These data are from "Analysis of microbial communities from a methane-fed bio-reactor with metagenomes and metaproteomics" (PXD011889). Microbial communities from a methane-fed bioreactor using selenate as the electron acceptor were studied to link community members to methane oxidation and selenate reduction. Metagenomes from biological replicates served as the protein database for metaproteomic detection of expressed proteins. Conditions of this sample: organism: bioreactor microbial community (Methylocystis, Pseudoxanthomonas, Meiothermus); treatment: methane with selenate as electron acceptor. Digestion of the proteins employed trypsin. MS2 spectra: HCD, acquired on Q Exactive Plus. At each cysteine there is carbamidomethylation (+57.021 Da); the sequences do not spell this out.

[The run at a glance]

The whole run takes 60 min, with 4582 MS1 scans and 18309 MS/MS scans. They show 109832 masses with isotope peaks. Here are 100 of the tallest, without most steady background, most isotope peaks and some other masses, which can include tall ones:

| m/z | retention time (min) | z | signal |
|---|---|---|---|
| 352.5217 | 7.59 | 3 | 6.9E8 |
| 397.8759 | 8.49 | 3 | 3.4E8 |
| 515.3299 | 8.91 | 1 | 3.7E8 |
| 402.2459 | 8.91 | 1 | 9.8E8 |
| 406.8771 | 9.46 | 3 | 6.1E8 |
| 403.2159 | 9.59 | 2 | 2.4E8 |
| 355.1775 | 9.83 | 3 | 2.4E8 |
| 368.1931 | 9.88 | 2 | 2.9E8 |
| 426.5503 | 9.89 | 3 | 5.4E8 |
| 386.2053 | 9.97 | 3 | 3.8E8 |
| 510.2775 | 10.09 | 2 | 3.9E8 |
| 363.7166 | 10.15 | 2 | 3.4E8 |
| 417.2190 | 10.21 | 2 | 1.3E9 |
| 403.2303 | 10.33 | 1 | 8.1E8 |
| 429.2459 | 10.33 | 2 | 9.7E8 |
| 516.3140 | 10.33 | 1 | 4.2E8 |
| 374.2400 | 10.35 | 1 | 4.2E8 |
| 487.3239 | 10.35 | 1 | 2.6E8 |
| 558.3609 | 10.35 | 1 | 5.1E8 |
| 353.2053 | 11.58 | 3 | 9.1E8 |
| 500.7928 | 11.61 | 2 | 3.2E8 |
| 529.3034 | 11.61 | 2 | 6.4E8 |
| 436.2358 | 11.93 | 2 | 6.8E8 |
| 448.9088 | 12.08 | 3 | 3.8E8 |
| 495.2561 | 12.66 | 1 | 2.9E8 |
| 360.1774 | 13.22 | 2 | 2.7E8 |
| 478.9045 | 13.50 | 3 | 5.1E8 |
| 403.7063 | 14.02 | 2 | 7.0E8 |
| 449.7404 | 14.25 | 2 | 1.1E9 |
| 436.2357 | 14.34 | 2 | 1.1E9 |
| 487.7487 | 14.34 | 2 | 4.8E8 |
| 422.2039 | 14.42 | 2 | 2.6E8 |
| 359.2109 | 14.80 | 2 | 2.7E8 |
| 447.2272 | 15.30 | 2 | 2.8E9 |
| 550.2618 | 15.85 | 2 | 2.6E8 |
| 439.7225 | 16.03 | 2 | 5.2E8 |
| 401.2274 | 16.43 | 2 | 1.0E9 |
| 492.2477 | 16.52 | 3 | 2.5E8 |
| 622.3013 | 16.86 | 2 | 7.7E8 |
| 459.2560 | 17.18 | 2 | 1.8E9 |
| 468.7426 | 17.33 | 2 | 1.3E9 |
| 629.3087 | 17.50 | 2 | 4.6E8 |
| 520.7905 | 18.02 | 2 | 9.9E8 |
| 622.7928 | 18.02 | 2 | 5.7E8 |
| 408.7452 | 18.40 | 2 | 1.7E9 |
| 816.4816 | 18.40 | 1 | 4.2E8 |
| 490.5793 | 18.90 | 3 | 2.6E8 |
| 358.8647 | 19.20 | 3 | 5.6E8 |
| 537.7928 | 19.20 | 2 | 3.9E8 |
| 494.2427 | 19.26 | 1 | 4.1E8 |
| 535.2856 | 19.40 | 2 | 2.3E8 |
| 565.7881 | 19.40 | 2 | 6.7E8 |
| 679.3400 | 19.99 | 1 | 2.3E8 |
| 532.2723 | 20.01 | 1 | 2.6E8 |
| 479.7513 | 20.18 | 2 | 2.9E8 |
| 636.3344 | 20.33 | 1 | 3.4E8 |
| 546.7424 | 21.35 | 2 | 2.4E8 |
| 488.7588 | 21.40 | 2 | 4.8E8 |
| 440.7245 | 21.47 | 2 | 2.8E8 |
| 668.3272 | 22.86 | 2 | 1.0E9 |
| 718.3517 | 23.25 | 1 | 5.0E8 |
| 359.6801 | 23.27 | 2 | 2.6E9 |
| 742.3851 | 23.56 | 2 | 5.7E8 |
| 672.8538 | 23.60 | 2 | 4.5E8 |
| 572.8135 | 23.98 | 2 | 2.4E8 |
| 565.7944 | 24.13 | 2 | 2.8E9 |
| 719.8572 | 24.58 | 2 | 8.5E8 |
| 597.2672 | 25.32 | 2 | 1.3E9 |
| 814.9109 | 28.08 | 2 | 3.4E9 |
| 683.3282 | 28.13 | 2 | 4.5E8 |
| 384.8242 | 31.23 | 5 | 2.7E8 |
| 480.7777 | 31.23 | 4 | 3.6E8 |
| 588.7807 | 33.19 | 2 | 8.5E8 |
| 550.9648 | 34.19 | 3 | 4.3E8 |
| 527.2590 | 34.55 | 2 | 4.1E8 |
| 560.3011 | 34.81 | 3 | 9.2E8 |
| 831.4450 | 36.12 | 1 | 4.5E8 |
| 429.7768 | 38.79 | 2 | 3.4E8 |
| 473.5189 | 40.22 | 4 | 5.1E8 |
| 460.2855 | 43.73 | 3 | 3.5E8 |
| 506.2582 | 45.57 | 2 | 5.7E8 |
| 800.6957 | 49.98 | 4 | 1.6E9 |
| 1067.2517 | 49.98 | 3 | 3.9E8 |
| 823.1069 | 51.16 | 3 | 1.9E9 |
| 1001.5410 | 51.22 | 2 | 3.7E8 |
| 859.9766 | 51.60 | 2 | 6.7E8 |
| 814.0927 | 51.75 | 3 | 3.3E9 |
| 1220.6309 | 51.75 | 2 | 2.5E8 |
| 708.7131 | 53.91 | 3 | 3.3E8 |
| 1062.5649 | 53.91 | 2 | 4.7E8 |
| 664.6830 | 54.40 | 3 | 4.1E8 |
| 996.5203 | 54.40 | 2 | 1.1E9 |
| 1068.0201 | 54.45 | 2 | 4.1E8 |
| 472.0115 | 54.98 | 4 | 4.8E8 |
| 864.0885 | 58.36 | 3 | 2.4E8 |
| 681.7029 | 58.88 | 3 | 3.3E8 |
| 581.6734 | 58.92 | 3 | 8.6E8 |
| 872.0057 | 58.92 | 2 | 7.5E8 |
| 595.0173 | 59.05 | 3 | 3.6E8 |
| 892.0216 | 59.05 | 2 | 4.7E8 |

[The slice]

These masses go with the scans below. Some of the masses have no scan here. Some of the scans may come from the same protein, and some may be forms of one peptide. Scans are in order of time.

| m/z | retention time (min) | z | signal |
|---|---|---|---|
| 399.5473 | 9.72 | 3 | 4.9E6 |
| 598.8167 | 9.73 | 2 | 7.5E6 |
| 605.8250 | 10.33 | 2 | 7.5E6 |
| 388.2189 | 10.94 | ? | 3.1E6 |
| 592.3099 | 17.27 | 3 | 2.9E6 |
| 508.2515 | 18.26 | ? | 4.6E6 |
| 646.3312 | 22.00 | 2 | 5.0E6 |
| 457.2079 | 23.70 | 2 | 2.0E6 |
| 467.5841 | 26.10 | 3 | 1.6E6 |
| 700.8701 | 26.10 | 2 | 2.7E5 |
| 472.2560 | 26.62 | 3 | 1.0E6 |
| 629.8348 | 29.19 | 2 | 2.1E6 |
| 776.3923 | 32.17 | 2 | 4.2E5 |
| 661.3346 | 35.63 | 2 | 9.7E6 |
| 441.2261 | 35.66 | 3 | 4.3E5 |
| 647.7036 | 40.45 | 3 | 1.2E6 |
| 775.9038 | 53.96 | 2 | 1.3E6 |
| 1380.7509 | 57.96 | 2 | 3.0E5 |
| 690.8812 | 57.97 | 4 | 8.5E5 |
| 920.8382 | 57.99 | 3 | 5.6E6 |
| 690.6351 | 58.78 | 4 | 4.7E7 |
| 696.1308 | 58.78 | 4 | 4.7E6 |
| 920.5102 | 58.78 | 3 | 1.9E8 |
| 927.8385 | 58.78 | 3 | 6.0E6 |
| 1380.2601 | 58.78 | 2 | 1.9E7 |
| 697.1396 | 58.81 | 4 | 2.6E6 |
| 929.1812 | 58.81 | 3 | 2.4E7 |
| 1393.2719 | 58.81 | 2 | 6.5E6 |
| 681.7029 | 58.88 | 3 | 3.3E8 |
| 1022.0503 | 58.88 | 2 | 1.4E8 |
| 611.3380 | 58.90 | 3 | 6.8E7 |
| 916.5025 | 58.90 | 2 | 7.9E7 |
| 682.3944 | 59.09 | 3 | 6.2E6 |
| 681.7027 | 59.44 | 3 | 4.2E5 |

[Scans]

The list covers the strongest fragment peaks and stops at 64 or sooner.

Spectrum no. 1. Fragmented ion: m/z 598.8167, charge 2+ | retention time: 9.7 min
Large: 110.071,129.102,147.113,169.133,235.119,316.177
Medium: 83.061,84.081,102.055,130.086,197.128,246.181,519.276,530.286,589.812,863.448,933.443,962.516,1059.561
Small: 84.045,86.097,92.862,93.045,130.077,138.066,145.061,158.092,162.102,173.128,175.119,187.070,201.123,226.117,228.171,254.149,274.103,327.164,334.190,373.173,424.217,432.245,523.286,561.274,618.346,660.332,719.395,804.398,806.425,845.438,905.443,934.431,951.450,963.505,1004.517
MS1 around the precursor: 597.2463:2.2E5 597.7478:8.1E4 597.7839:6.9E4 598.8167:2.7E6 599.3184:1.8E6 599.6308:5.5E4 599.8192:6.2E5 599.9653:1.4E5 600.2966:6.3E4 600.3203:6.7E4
Rank 1: HPVGSTVSGEVK
How sure: firm
Close rivals: none
Protein: 30S ribosomal protein S1 (EHO51_09570, A0A3G8M774, Methylocystis rosea)
Annotated peaks:
y1: 147.113
y2: 246.181
y4: 432.245
y5: 519.276
y6: 618.346
y7: 719.395
y8: 806.425
y9: 863.448
y10: 962.516
y11: 1059.561
y11++: 530.286
b2: 235.119
b3: 334.190
b10: 951.450
y1-H2O: 129.102
y1-NH3: 130.086
y2-H2O: 228.171
y9-H2O: 845.438
b3-H2O: 316.177
b6-H2O: 561.274
b9-H2O: 804.398
b10-H2O: 933.443
parent-H2O++: 589.812
int GS: 145.061
int PV-CO: 169.133
int TV-CO: 173.128
int GE: 187.070
int PV: 197.128
int TV: 201.123
int PVG: 254.149
int SGE: 274.103
int VSGE: 373.173
imm E-H2O: 84.045
imm K-NH3: 84.081
imm E: 102.055
imm H: 110.071

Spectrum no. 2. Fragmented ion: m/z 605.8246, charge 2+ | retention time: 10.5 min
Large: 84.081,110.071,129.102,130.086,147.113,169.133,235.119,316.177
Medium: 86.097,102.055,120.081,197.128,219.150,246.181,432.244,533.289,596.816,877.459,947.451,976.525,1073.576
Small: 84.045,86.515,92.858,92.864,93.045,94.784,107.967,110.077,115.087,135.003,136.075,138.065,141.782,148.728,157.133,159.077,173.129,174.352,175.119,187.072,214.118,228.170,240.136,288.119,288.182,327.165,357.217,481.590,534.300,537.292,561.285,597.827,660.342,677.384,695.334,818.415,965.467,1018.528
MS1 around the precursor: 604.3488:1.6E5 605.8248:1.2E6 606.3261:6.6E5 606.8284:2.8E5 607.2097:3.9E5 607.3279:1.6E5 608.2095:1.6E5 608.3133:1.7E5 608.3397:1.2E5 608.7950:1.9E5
Rank 1: unidentified

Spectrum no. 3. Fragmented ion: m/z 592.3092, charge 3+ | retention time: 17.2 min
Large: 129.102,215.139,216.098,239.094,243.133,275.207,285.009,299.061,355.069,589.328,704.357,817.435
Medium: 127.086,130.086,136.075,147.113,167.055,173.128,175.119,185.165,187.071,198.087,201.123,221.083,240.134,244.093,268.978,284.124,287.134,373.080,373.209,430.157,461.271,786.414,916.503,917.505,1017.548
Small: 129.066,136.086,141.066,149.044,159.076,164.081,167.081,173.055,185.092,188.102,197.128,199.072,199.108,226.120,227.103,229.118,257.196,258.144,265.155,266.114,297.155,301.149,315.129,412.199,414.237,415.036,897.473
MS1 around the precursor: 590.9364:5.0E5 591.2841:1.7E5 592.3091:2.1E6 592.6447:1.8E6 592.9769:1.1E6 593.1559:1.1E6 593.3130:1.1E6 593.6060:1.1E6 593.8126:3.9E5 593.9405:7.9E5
Rank 1: KGDMINAQVLDVDVEK as its M+1 isotope
How sure: fair
Close rivals: none
Protein: 30S ribosomal protein S1 (EHO51_09570, A0A3G8M774, Methylocystis rosea), if the peptide is right
Annotated peaks:
y1: 147.113
y5: 589.328
y6: 704.357
y7: 817.435
y8: 916.503
b3: 301.149
y1-H2O: 129.102
y1-NH3: 130.086
y2-H2O: 258.144
b3-NH3: 284.124
y8 iso1: 917.505

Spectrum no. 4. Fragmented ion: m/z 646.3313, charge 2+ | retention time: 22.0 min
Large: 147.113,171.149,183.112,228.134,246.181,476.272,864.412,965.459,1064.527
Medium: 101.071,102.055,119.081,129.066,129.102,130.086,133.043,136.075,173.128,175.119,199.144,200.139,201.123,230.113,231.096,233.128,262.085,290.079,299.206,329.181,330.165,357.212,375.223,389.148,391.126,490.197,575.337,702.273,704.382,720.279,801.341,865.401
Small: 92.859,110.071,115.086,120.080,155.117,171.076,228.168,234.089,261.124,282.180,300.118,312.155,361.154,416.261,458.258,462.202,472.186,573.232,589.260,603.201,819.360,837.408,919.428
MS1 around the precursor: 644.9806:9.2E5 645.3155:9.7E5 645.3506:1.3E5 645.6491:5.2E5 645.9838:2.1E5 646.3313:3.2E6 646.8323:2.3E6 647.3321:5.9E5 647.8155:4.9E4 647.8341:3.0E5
Rank 1: GAVVTCEVTEVK
How sure: firm
Close rivals: none
Protein: a variant or close relative of 30S ribosomal protein S1 (EHO51_09570, A0A3G8M774, Methylocystis rosea)
Annotated peaks:
y1: 147.113
y2: 246.181
y3: 375.223
y4: 476.272
y5: 575.337
y6: 704.382
y7: 864.412
y8: 965.459
y9: 1064.527
b2: 129.066
b3: 228.134
y1-H2O: 129.102
y1-NH3: 130.086
y2-H2O: 228.168
y3-H2O: 357.212
y4-H2O: 458.258
a2: 101.071
a3: 200.139
int VV-CO: 171.149
int VT-CO: 173.128
int VT-H2O: 183.112
int VV: 199.144
int VT: 201.123
int TE: 231.096
int TC-CO: 234.089
int TC: 262.085
int CE: 290.079
int EVT-H2O: 312.155
int EVT: 330.165
int VTC: 361.154
int CEV: 389.148
int TCE: 391.126
int VTCE: 490.197
imm E: 102.055
imm C(cam): 133.043

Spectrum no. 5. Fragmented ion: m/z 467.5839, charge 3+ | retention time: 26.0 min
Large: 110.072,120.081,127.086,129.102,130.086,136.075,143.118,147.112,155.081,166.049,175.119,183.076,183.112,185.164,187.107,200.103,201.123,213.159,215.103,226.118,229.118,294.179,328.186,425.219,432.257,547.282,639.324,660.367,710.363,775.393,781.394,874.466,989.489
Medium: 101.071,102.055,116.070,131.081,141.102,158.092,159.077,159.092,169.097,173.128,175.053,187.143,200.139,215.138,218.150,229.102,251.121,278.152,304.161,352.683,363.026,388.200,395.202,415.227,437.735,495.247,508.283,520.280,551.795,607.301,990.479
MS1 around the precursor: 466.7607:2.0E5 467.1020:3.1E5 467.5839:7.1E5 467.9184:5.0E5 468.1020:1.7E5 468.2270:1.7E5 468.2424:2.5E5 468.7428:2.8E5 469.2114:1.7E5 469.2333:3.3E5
Rank 1: AQVLDVDVEKER
How sure: firm
Close rivals: none
Protein: 30S ribosomal protein S1 (EHO51_09570, A0A3G8M774, Methylocystis rosea)
Annotated peaks:
y1: 175.119
y2: 304.161
y3: 432.257
y5: 660.367
y6: 775.393
y6++: 388.200
y7: 874.466
y7++: 437.735
y8: 989.489
y8++: 495.247
y9++: 551.795
b2: 200.103
y1-NH3: 158.092
y3-NH3: 415.227
b2-NH3: 183.076
int VLD: 328.186
imm Q: 101.071
imm E: 102.055

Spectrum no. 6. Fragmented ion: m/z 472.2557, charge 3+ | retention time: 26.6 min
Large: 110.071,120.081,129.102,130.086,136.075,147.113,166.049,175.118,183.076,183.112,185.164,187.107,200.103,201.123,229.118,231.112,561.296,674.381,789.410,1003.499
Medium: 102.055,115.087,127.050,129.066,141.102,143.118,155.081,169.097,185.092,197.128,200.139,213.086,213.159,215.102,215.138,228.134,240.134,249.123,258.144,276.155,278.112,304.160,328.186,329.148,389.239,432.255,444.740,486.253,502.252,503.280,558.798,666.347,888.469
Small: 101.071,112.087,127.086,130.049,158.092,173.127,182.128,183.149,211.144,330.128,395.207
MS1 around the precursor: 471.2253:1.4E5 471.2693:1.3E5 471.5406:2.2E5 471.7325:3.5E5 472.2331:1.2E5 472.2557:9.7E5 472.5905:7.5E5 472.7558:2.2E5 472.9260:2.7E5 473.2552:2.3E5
Rank 1: AQVLDVDVE[Methyl]KER
How sure: speculative
Close rivals: AQVLDVD[Methyl]VEKER - speculative
Same sequence; the site is what is uncertain.
Protein: 30S ribosomal protein S1 (EHO51_09570, A0A3G8M774, Methylocystis rosea), if the peptide is right
Annotated peaks, taking the likeliest candidate:
y1: 175.118
y2: 304.160
y3: 432.255
y5: 674.381
y6: 789.410
y6++: 395.207
y7: 888.469
y7++: 444.740
y8: 1003.499
y8++: 502.252
y9++: 558.798
b2: 200.103
y1-NH3: 158.092
b2-NH3: 183.076
int VLD: 328.186
int DVD: 330.128
int DVE[Methyl]K: 486.253
imm Q: 101.071
imm E: 102.055
imm R-NH3: 112.087

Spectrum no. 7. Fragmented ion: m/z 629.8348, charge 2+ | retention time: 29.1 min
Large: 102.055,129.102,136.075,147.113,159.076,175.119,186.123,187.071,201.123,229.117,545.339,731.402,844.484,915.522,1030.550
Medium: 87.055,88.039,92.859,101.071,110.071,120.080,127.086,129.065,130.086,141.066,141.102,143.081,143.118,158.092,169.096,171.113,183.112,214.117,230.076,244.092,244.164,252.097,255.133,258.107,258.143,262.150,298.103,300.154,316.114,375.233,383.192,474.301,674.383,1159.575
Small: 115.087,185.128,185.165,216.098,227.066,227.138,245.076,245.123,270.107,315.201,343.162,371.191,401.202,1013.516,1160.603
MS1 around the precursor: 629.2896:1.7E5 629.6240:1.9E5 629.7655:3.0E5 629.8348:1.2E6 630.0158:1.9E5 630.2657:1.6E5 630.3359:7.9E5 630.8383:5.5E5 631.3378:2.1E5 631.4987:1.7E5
Rank 1: VEN[Deamidated]ALGEAVISR
How sure: firm
Close rivals: none
Protein: 30S ribosomal protein S1 (EHO51_09570, A0A3G8M774, Methylocystis rosea)
Annotated peaks:
y1: 175.119
y2: 262.150
y3: 375.233
y4: 474.301
y5: 545.339
y6: 674.383
y7: 731.402
y8: 844.484
y9: 915.522
y10: 1030.550
b2: 229.117
y1-NH3: 158.092
y2-NH3: 245.123
y10-NH3: 1013.516
a2: 201.123
int LG-CO: 143.118
int N[Deamidated]A-CO: 159.076
int LG: 171.113
int AL: 185.128
int N[Deamidated]A: 187.071
int EN[Deamidated]-H2O: 227.066
int EN[Deamidated]: 245.076
int GEA: 258.107
int EN[Deamidated]A-H2O: 298.103
int N[Deamidated]AL: 300.154
int EN[Deamidated]A: 316.114
int ALGE: 371.191
imm E: 102.055

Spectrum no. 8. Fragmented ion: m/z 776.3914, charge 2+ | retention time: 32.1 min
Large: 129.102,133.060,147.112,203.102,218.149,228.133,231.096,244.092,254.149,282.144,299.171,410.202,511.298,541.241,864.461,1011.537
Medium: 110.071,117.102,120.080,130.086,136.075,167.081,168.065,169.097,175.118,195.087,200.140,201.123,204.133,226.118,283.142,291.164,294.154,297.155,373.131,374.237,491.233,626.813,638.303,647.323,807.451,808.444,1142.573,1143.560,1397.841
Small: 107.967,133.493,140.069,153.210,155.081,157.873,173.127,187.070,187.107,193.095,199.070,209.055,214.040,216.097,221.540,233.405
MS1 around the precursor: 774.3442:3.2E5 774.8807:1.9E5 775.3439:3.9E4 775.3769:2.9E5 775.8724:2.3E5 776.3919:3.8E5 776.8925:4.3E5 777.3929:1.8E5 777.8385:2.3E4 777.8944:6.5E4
Rank 1: [Gln->pyro-Glu]-QAVQMFGPAQHGVAK
How sure: firm
Close rivals: none
Protein: 5,6,7,8-tetrahydromethanopterin hydro-lyase (LMG27198_07850, A0A9W6LT66, Methylocystis echinoides)
Annotated peaks:
y1: 147.112
y2: 218.149
y4: 374.237
y5: 511.298
y8: 807.451
y9: 864.461
y10: 1011.537
y11: 1142.573
b3: 282.144
b4: 410.202
b5: 541.241
y1-H2O: 129.102
y1-NH3: 130.086
y2-H2O: 200.140
y2-NH3: 201.123
a2: 155.081
a3: 254.149
int PA: 169.097
int HG: 195.087
int GPA: 226.118
int VQ: 228.133
int HGV: 294.154
int PAQ: 297.155
int AVQ: 299.171
int PAQHG: 491.233
imm H: 110.071
imm F: 120.080

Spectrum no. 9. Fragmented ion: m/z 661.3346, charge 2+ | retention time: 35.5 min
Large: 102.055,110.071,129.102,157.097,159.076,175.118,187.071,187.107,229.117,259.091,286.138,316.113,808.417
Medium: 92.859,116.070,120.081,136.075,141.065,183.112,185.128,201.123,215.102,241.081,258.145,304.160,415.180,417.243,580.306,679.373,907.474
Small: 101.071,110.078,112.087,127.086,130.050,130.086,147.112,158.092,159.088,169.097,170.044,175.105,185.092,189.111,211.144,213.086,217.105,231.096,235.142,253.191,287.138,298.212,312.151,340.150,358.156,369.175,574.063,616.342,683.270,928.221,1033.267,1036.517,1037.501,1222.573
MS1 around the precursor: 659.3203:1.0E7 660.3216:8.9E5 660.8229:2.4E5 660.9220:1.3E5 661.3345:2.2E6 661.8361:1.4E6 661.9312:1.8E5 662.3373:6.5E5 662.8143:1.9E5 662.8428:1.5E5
Rank 1: VGEEVEVYLER
How sure: firm
Close rivals: none
Protein: 30S ribosomal protein S1 (EHO51_09570, A0A3G8M774, Methylocystis rosea)
Annotated peaks:
y1: 175.118
y2: 304.160
y3: 417.243
y4: 580.306
y5: 679.373
y6: 808.417
y8: 1036.517
b2: 157.097
b3: 286.138
b4: 415.180
y1-NH3: 158.092
a2: 129.102
a3: 258.145
int GEE: 316.113
int EEV-H2O: 340.150
int EEV: 358.156
imm E: 102.055
imm R-NH3: 112.087
imm Y: 136.075

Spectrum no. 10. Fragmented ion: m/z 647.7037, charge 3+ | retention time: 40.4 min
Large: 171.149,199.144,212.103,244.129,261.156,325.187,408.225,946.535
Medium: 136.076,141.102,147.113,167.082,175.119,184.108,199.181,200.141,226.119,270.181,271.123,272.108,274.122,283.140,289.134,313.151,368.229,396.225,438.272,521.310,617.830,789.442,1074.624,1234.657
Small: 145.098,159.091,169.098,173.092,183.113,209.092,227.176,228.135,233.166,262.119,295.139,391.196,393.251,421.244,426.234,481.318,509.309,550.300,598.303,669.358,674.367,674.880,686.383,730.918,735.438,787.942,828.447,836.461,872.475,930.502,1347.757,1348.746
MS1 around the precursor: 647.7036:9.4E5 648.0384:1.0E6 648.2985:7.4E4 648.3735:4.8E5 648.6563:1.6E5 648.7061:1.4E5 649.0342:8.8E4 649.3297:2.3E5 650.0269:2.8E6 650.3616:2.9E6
Rank 1: VVAPNLLCKPNTILFNK
How sure: firm
Close rivals: none
Protein: 5,6,7,8-tetrahydromethanopterin hydro-lyase (LMG27198_07850, A0A9W6LT66, Methylocystis echinoides)
Annotated peaks:
y1: 147.113
y2: 261.156
y3: 408.225
y4: 521.310
y6: 735.438
y6++: 368.229
y8: 946.535
y9: 1074.624
y10: 1234.657
y10++: 617.830
y11: 1347.757
y11++: 674.367
y12++: 730.918
y13++: 787.942
y14++: 836.461
b2: 199.144
b3: 270.181
y2-NH3: 244.129
y3-NH3: 391.196
a2: 171.149
int AP-CO: 141.102
int AP: 169.098
int PN-CO: 184.108
int LL-CO: 199.181
int NL-CO: 200.141
int PN: 212.103
int LL: 227.176
int NL: 228.135
int FN: 262.119
int LC: 274.122
int APN: 283.140
int CK: 289.134
int PNT-H2O: 295.139
int PNT: 313.151
int PNL: 325.187
int APNL: 396.225
int PNTI: 426.234
int PNLL: 438.272
int PNLLC: 598.303
int PNTILF: 686.383

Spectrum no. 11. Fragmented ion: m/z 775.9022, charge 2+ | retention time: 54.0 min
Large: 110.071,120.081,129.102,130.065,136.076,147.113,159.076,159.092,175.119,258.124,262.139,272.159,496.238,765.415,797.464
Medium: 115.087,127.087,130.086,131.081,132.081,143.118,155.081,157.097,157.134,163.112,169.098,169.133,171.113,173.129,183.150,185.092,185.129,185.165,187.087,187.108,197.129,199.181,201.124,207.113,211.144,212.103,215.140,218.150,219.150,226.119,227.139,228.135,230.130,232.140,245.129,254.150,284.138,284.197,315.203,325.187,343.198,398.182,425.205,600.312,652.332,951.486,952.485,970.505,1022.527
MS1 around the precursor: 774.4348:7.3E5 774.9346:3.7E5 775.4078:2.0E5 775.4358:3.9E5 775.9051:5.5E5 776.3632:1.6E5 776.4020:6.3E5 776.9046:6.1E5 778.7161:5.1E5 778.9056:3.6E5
Rank 1: SALAWAWLGVAYDK
How sure: firm
Close rivals: none
Protein: Tetratricopeptide repeat protein (F7D13_01925, A0ABX6EDA1, Methylocystis rosea)
Annotated peaks:
y1: 147.113
y2: 262.139
y3: 425.205
y4: 496.238
y6: 652.332
y7: 765.415
y8: 951.486
y9: 1022.527
b2: 159.076
b3: 272.159
b4: 343.198
b6: 600.312
y1-H2O: 129.102
y1-NH3: 130.086
b3-H2O: 254.150
b4-H2O: 325.187
a2: 131.081
a4: 315.203
int GVA: 228.135
imm Y: 136.076
imm W: 159.092

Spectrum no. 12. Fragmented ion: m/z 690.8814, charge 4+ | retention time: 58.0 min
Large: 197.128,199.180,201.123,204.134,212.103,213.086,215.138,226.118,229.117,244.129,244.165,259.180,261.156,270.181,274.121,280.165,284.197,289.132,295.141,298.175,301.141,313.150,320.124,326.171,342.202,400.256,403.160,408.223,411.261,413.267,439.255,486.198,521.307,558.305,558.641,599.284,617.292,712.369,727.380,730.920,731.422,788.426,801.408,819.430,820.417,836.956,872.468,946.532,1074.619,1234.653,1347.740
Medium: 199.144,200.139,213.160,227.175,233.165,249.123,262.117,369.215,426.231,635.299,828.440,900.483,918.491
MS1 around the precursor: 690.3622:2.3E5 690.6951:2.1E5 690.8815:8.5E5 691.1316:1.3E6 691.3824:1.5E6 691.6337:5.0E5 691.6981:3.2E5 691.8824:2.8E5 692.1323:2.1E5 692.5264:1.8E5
Relative to scan 10, the neutral mass is about 819.41 Da heavier. The peaks in common include that scan's y2, y3, y4, y8, y9, y10, y11 and y12++.
Rank 1: DGFTTLLAVVAPN[Deamidated]LLCKPNTILFNK
How sure: firm
Close rivals: none
Protein: 5,6,7,8-tetrahydromethanopterin hydro-lyase (LMG27198_07850, A0A9W6LT66, Methylocystis echinoides)
Annotated peaks:
y2: 261.156
y3: 408.223
y4: 521.307
y8: 946.532
y9: 1074.619
y10: 1234.653
y11: 1347.740
y12++: 730.920
y13++: 788.426
y14++: 836.956
y14+++: 558.305
y15++: 872.468
b3: 320.124
b6: 635.299
b8: 819.430
b9: 918.491
y2-NH3: 244.129
y14-NH3++: 828.440
b4-H2O: 403.160
b6-H2O: 617.292
b8-H2O: 801.408
b9-H2O: 900.483
int AVV: 270.181
int LAV: 284.197
int PNT-H2O: 295.141
int PNT: 313.150
int PN[Deamidated]L: 326.171
int N[Deamidated]LL: 342.202
int PNTI: 426.231
int PN[Deamidated]LL: 439.255
int PN[Deamidated]LLC: 599.284
int PN[Deamidated]LLCK: 727.380
y14+++ iso1: 558.641
y12++ iso1: 731.422

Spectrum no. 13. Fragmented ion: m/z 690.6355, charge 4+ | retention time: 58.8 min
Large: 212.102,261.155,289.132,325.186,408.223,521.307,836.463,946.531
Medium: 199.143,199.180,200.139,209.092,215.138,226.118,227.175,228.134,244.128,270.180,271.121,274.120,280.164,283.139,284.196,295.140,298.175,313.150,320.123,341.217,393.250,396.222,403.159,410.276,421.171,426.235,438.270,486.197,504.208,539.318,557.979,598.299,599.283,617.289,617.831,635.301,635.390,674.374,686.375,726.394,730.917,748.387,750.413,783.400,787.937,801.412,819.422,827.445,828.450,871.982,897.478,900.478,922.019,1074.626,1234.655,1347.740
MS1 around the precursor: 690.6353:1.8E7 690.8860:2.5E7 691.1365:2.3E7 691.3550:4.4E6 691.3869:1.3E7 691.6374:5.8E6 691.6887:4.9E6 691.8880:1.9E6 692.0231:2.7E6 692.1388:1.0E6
Against scan 12, this peptide measures about 0.98 Da lighter. The peaks in common include scan 12's y2, y3, y4, y8, y9, y10, y11 and y12++. Moved by the same mass, divided by the ion's charge: scan 12's y13++ to 787.937, y14++ to 836.463, y14+++ to 557.979, y15++ to 871.982.
Rank 1: DGFTTLLAVVAPNLLCKPNTILFNK
How sure: firm
Close rivals: none
Protein: 5,6,7,8-tetrahydromethanopterin hydro-lyase (LMG27198_07850, A0A9W6LT66, Methylocystis echinoides)
Annotated peaks:
y2: 261.155
y3: 408.223
y4: 521.307
y8: 946.531
y9: 1074.626
y10: 1234.655
y10++: 617.831
y11: 1347.740
y11++: 674.374
y12++: 730.917
y13++: 787.937
y14++: 836.463
y14+++: 557.979
y15++: 871.982
b3: 320.123
b4: 421.171
b6: 635.301
b7: 748.387
b8: 819.422
y2-NH3: 244.128
b4-H2O: 403.159
b5-H2O: 504.208
b6-H2O: 617.289
b8-H2O: 801.412
b9-H2O: 900.478
parent-NH3++++: 686.375
int VV: 199.143
int LL-CO: 199.180
int NL-CO: 200.139
int PN: 212.102
int TL: 215.138
int LL: 227.175
int NL: 228.134
int AVV: 270.180
int LC: 274.120
int APN: 283.139
int LAV: 284.196
int CK: 289.132
int PNT-H2O: 295.140
int PNT: 313.150
int PNL: 325.186
int NLL: 341.217
int APNL: 396.222
int PNTI: 426.235
int PNLL: 438.270
int PNTIL: 539.318
int PNLLC: 598.299
int PNLLCK: 726.394

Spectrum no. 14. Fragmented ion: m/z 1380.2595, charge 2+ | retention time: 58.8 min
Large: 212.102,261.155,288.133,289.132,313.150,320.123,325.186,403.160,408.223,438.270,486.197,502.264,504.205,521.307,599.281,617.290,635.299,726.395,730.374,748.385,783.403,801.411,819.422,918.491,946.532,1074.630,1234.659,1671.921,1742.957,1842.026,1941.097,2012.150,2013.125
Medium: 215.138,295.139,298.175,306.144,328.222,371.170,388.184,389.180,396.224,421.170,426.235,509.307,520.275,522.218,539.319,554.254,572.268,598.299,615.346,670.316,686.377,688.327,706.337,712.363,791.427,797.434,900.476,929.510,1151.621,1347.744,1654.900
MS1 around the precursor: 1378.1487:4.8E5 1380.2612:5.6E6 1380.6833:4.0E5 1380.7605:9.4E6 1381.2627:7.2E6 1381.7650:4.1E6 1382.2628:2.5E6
The same neutral mass as scan 13, in a different charge state and at about the same time. Recurring here: that scan's b8, y2, y3, y4, y8, y9, y10 and y11.
Rank 1: DGFTTLLAVVAPNLLCKPNTILFNK
How sure: firm
Close rivals: none
Protein: 5,6,7,8-tetrahydromethanopterin hydro-lyase (LMG27198_07850, A0A9W6LT66, Methylocystis echinoides)
Annotated peaks:
y2: 261.155
y3: 408.223
y4: 521.307
y8: 946.532
y9: 1074.630
y10: 1234.659
y11: 1347.744
y14: 1671.921
y15: 1742.957
y16: 1842.026
y17: 1941.097
b3: 320.123
b4: 421.170
b5: 522.218
b6: 635.299
b7: 748.385
b8: 819.422
b9: 918.491
y8-NH3: 929.510
y14-NH3: 1654.900
b4-H2O: 403.160
b5-H2O: 504.205
b6-H2O: 617.290
b7-H2O: 730.374
b8-H2O: 801.411
b9-H2O: 900.476
a8: 791.427
int PN: 212.102
int TL: 215.138
int GFT-H2O: 288.133
int CK: 289.132
int PNT-H2O: 295.139
int GFT: 306.144
int PNT: 313.150
int PNL: 325.186
int TLL: 328.222
int APNL: 396.224
int PNTI: 426.235
int PNLL: 438.270
int PNTIL: 539.319
int PNLLC: 598.299
int PNLLCK: 726.395

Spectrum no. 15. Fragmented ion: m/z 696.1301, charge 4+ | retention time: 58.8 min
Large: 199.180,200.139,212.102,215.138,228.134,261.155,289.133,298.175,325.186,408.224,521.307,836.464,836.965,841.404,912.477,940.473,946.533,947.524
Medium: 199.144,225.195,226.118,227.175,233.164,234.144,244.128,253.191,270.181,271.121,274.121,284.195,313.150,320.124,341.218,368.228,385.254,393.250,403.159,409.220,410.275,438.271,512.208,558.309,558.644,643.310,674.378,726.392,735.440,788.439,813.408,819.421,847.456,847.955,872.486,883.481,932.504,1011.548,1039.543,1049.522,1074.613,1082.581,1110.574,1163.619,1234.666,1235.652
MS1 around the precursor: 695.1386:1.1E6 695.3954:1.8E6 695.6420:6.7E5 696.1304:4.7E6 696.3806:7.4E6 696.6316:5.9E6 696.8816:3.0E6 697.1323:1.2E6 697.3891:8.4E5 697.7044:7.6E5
Against scan 13, the neutral mass is about 21.98 Da heavier. Recurring here: that scan's y2, y3, y4, y8, y10, y11++ and y14++. Moved by the same mass: scan 13's b8 to 841.404.
Rank 1: DGFTTLLAVVAPNLLCKPNTILFNK + a sodium ion in place of a proton (+21.982 Da) (site open)
How sure: good
Close rivals: none
Protein: 5,6,7,8-tetrahydromethanopterin hydro-lyase (LMG27198_07850, A0A9W6LT66, Methylocystis echinoides)
Annotated peaks:
y2: 261.155
y3: 408.224
y4: 521.307
y6: 735.440
y6++: 368.228
y8: 946.533
y10: 1234.666
y11++: 674.378
y14++: 836.464
b8: 841.404
b9: 940.473
b10: 1039.543
b11: 1110.574
y2-NH3: 244.128
a8: 813.408
a9: 912.477
a10: 1011.548
a11: 1082.581
int AVV: 270.181
int LAV: 284.195
int PNT: 313.150
int PNL: 325.186
int NLL: 341.218
int PNLL: 438.271
int PNLLCK: 726.392
y14++ iso1: 836.965

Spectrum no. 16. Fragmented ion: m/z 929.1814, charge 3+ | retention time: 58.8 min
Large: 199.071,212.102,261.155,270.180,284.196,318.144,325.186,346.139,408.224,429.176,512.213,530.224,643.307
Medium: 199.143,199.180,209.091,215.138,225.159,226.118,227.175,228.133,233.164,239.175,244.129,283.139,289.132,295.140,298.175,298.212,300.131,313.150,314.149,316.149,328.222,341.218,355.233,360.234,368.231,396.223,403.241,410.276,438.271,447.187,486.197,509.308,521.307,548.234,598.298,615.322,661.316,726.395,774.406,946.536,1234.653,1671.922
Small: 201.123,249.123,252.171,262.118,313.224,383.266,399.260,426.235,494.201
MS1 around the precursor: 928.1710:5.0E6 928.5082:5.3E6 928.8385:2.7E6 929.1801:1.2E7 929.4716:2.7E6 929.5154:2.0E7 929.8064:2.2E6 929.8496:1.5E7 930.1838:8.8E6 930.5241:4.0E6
Against scan 13, the neutral mass is about 26.01 Da heavier. Recurring here: scan 13's y2, y3, y4, y8 and y10. Moved by the same mass: scan 13's b3 to 346.139, b4 to 447.187, b6 to 661.316, b7 to 774.406.
Rank 1: [Delta:H(2)C(2)]-DGFTTLLAVVAPNLLCKPNTILFNK
How sure: good
Close rivals: none
Protein: 5,6,7,8-tetrahydromethanopterin hydro-lyase (LMG27198_07850, A0A9W6LT66, Methylocystis echinoides)
Annotated peaks:
y2: 261.155
y3: 408.224
y4: 521.307
y8: 946.536
y10: 1234.653
y14: 1671.922
b2: 199.071
b3: 346.139
b4: 447.187
b5: 548.234
b6: 661.316
b7: 774.406
y2-NH3: 244.129
b4-H2O: 429.176
b5-H2O: 530.224
b6-H2O: 643.307
a3: 318.144
int VV: 199.143
int LL-CO: 199.180
int PN: 212.102
int TL: 215.138
int LL: 227.175
int NL: 228.133
int FT: 249.123
int FN: 262.118
int AVV: 270.180
int APN: 283.139
int LAV: 284.196
int CK: 289.132
int PNT-H2O: 295.140
int LLA: 298.212
int PNT: 313.150
int PNL: 325.186
int TLL: 328.222
int NLL: 341.218
int LAVV: 383.266
int APNL: 396.223
int TLLA: 399.260
int PNTI: 426.235
int PNLL: 438.271
int PNLLC: 598.298
int PNLLCK: 726.395

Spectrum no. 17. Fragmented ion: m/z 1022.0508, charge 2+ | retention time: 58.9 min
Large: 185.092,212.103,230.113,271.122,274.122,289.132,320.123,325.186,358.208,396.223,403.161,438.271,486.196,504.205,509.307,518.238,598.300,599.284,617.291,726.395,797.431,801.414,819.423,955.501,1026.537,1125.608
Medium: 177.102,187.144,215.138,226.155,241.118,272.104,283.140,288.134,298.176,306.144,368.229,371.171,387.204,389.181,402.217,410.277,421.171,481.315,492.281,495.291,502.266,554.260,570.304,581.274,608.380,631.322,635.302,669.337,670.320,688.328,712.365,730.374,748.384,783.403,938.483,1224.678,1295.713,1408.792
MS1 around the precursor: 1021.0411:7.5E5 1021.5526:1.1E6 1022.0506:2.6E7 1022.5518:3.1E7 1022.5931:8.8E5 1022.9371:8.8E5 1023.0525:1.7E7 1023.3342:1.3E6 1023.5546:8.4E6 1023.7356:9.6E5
Compared with scan 14, the neutral mass is about 716.42 Da lighter. Shared peaks include that scan's b3, b4, b6, b7 and b8. Moved by the same mass: scan 14's y8 to 230.113 (y2 here), y9 to 358.208 (y3 here), y10 to 518.238 (y4 here), y11 to 631.322 (y5 here), y14 to 955.501 (y8 here).
Rank 1: DGFTTLLAVVAPNLLCKPN
How sure: firm
Close rivals: none
Protein: 5,6,7,8-tetrahydromethanopterin hydro-lyase (LMG27198_07850, A0A9W6LT66, Methylocystis echinoides)
Annotated peaks:
y2: 230.113
y3: 358.208
y4: 518.238
y5: 631.322
y8: 955.501
y9: 1026.537
y10: 1125.608
y11: 1224.678
y12: 1295.713
y13: 1408.792
b3: 320.123
b4: 421.171
b6: 635.302
b7: 748.384
b8: 819.423
y2-H2O: 212.103
y8-NH3: 938.483
b4-H2O: 403.161
b5-H2O: 504.205
b6-H2O: 617.291
b7-H2O: 730.374
b8-H2O: 801.414
int APN: 283.140
int GFT-H2O: 288.134
int GFT: 306.144
int PNL: 325.186
int LLC: 387.204
int APNL: 396.223
int LCK: 402.217
int PNLL: 438.271
int PNLLC: 598.300
int PNLLCK: 726.395

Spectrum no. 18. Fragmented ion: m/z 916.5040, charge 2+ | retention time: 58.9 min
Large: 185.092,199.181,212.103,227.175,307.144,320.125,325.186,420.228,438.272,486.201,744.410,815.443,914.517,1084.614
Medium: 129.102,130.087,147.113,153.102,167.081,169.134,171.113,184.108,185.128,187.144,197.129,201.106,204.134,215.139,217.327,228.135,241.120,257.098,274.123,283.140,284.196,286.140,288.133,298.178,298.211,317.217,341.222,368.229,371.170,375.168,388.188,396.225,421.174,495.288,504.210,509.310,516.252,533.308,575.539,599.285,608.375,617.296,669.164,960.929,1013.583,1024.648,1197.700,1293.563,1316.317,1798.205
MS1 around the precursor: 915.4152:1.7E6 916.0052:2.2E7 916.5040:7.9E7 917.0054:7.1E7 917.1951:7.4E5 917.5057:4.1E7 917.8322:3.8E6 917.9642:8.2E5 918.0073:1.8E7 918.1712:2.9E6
Compared with scan 17, this peptide measures about 211.09 Da lighter. The peaks in common include that scan's b3 and b4. Moved by the same mass: scan 17's y3 to 147.113 (y1 here), y4 to 307.144 (y2 here), y5 to 420.228 (y3 here), y8 to 744.410 (y6 here), y9 to 815.443 (y7 here).
Rank 1: DGFTTLLAVVAPNLLCK
How sure: firm
Close rivals: none
Protein: 5,6,7,8-tetrahydromethanopterin hydro-lyase (LMG27198_07850, A0A9W6LT66, Methylocystis echinoides)
Annotated peaks:
y1: 147.113
y2: 307.144
y3: 420.228
y4: 533.308
y6: 744.410
y7: 815.443
y8: 914.517
y9: 1013.583
y10: 1084.614
y11: 1197.700
b3: 320.125
b4: 421.174
y1-H2O: 129.102
y1-NH3: 130.087
b5-H2O: 504.210
b6-H2O: 617.296
int APN: 283.140
int LAV: 284.196
int LLA: 298.211
int PNL: 325.186
int APNL: 396.225
int PNLL: 438.272

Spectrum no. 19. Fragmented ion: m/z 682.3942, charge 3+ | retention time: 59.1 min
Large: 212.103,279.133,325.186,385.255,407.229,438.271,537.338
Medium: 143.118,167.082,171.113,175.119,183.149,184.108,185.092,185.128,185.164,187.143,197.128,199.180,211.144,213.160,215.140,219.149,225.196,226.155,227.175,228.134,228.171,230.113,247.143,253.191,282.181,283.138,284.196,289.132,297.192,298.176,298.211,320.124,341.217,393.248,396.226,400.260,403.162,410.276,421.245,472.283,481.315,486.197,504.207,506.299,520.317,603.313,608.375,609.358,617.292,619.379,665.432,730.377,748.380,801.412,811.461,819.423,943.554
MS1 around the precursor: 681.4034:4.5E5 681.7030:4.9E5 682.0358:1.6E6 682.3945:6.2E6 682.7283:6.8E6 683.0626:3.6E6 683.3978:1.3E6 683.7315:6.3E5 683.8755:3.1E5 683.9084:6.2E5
Rank 1: DGFTTLLAVIAPNLLVKPY
How sure: good
Close rivals: none
Protein: a variant or close relative of 5,6,7,8-tetrahydromethanopterin hydro-lyase (LMG27198_07850, A0A9W6LT66, Methylocystis echinoides)
Annotated peaks:
y2: 279.133
y3: 407.229
y4: 506.299
y5: 619.379
y8: 943.554
y8++: 472.283
b3: 320.124
b7: 748.380
b8: 819.423
b4-H2O: 403.162
b5-H2O: 504.207
b6-H2O: 617.292
b7-H2O: 730.377
b8-H2O: 801.412
int IAP: 282.181
int APN: 283.138
int LAV: 284.196
int LLA: 298.211
int PNL: 325.186
int NLL: 341.217
int IAPN: 396.226
int PNLL: 438.271
int PNLLV: 537.338
int PNLLVK: 665.432

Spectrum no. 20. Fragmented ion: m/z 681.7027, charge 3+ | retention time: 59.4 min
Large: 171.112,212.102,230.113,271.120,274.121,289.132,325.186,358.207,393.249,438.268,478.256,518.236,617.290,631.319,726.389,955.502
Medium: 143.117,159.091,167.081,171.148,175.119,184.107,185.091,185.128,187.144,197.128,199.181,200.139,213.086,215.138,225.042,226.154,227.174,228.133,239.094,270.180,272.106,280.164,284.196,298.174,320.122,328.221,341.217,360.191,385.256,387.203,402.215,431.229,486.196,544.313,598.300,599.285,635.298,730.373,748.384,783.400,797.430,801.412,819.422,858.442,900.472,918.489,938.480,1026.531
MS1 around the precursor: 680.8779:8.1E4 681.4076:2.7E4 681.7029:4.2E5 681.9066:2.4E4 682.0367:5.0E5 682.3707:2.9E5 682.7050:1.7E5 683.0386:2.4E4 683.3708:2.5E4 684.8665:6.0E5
Same neutral mass as scan 17, at another charge. The peaks in common include that scan's b7, b8, y2, y3, y4, y5, y8 and y9.
Rank 1: DGFTTLLAVVAPNLLCKPN
How sure: firm
Close rivals: none
Protein: 5,6,7,8-tetrahydromethanopterin hydro-lyase (LMG27198_07850, A0A9W6LT66, Methylocystis echinoides)
Annotated peaks:
y2: 230.113
y3: 358.207
y4: 518.236
y5: 631.319
y7: 858.442
y8: 955.502
y8++: 478.256
y9: 1026.531
b3: 320.122
b6: 635.298
b7: 748.384
b8: 819.422
b9: 918.489
y2-H2O: 212.102
y2-NH3: 213.086
y8-NH3: 938.480
b6-H2O: 617.290
b7-H2O: 730.373
b8-H2O: 801.412
b9-H2O: 900.472
int AVV: 270.180
int LAV: 284.196
int PNL: 325.186
int TLL: 328.221
int NLL: 341.217
int LLC: 387.203
int LCK: 402.215
int PNLL: 438.268
int PNLLC: 598.300
int PNLLCK: 726.389

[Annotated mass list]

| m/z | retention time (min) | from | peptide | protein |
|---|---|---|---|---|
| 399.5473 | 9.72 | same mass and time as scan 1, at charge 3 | HPVGSTVSGEVK | 30S ribosomal protein S1 (A0A3G8M774) |
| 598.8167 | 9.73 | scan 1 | HPVGSTVSGEVK | 30S ribosomal protein S1 (A0A3G8M774) |
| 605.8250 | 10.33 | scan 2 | unassigned | - |
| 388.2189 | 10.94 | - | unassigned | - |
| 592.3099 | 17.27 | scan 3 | KGDMINAQVLDVDVEK as its M+1 isotope (uncertain) | 30S ribosomal protein S1 (A0A3G8M774), if the peptide is right |
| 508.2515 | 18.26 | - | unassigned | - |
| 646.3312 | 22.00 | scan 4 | GAVVTCEVTEVK | a variant or close relative of 30S ribosomal protein S1 (A0A3G8M774) |
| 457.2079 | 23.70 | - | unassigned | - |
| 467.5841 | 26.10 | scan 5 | AQVLDVDVEKER | 30S ribosomal protein S1 (A0A3G8M774) |
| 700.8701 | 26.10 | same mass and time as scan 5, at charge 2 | AQVLDVDVEKER | 30S ribosomal protein S1 (A0A3G8M774) |
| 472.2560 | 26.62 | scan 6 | AQVLDVDVE[Methyl]KER (only a guess) | 30S ribosomal protein S1 (A0A3G8M774), if the peptide is right |
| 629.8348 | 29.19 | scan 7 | VEN[Deamidated]ALGEAVISR | 30S ribosomal protein S1 (A0A3G8M774) |
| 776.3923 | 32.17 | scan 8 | [Gln->pyro-Glu]-QAVQMFGPAQHGVAK | 5,6,7,8-tetrahydromethanopterin hydro-lyase (A0A9W6LT66) |
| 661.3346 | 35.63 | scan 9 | VGEEVEVYLER | 30S ribosomal protein S1 (A0A3G8M774) |
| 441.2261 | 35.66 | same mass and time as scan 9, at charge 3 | VGEEVEVYLER | 30S ribosomal protein S1 (A0A3G8M774) |
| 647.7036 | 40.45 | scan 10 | VVAPNLLCKPNTILFNK | 5,6,7,8-tetrahydromethanopterin hydro-lyase (A0A9W6LT66) |
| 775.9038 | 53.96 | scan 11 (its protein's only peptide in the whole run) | SALAWAWLGVAYDK | Tetratricopeptide repeat protein (A0ABX6EDA1) (rests on one peptide) |
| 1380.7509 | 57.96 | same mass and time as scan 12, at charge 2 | DGFTTLLAVVAPN[Deamidated]LLCKPNTILFNK | 5,6,7,8-tetrahydromethanopterin hydro-lyase (A0A9W6LT66) |
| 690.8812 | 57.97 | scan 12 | DGFTTLLAVVAPN[Deamidated]LLCKPNTILFNK | 5,6,7,8-tetrahydromethanopterin hydro-lyase (A0A9W6LT66) |
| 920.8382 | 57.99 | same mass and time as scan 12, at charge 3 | DGFTTLLAVVAPN[Deamidated]LLCKPNTILFNK | 5,6,7,8-tetrahydromethanopterin hydro-lyase (A0A9W6LT66) |
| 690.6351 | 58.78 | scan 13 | DGFTTLLAVVAPNLLCKPNTILFNK | 5,6,7,8-tetrahydromethanopterin hydro-lyase (A0A9W6LT66) |
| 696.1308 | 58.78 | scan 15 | DGFTTLLAVVAPNLLCKPNTILFNK and a sodium ion in place of a proton (+21.982 Da), position not fixed by the fragments | 5,6,7,8-tetrahydromethanopterin hydro-lyase (A0A9W6LT66) |
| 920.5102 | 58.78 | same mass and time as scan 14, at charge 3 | DGFTTLLAVVAPNLLCKPNTILFNK | 5,6,7,8-tetrahydromethanopterin hydro-lyase (A0A9W6LT66) |
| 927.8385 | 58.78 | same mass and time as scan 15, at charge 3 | DGFTTLLAVVAPNLLCKPNTILFNK and a sodium ion in place of a proton (+21.982 Da), position not fixed by the fragments | 5,6,7,8-tetrahydromethanopterin hydro-lyase (A0A9W6LT66) |
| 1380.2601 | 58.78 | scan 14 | DGFTTLLAVVAPNLLCKPNTILFNK | 5,6,7,8-tetrahydromethanopterin hydro-lyase (A0A9W6LT66) |
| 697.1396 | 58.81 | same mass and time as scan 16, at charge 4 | [Delta:H(2)C(2)]-DGFTTLLAVVAPNLLCKPNTILFNK | 5,6,7,8-tetrahydromethanopterin hydro-lyase (A0A9W6LT66) |
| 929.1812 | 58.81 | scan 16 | [Delta:H(2)C(2)]-DGFTTLLAVVAPNLLCKPNTILFNK | 5,6,7,8-tetrahydromethanopterin hydro-lyase (A0A9W6LT66) |
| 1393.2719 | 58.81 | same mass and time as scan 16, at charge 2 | [Delta:H(2)C(2)]-DGFTTLLAVVAPNLLCKPNTILFNK | 5,6,7,8-tetrahydromethanopterin hydro-lyase (A0A9W6LT66) |
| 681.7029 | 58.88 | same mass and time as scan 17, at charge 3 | DGFTTLLAVVAPNLLCKPN | 5,6,7,8-tetrahydromethanopterin hydro-lyase (A0A9W6LT66) |
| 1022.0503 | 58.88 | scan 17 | DGFTTLLAVVAPNLLCKPN | 5,6,7,8-tetrahydromethanopterin hydro-lyase (A0A9W6LT66) |
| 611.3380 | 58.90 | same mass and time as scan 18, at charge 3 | DGFTTLLAVVAPNLLCK | 5,6,7,8-tetrahydromethanopterin hydro-lyase (A0A9W6LT66) |
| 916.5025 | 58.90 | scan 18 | DGFTTLLAVVAPNLLCK | 5,6,7,8-tetrahydromethanopterin hydro-lyase (A0A9W6LT66) |
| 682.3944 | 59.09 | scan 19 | DGFTTLLAVIAPNLLVKPY | a variant or close relative of 5,6,7,8-tetrahydromethanopterin hydro-lyase (A0A9W6LT66) |
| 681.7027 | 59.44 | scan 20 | DGFTTLLAVVAPNLLCKPN | 5,6,7,8-tetrahydromethanopterin hydro-lyase (A0A9W6LT66) |

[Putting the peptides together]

- Scans 1, 4, 5, 7 and 9: 5 peptides of 30S ribosomal protein S1 (EHO51_09570, A0A3G8M774, Methylocystis rosea) or of its close relatives. Scans 3 and 6 may belong here too.
- Scans 8, 10, 12, 13, 14, 15, 16, 17, 18, 19 and 20: 6 peptides of 5,6,7,8-tetrahydromethanopterin hydro-lyase (LMG27198_07850, A0A9W6LT66, Methylocystis echinoides) or of its close relatives.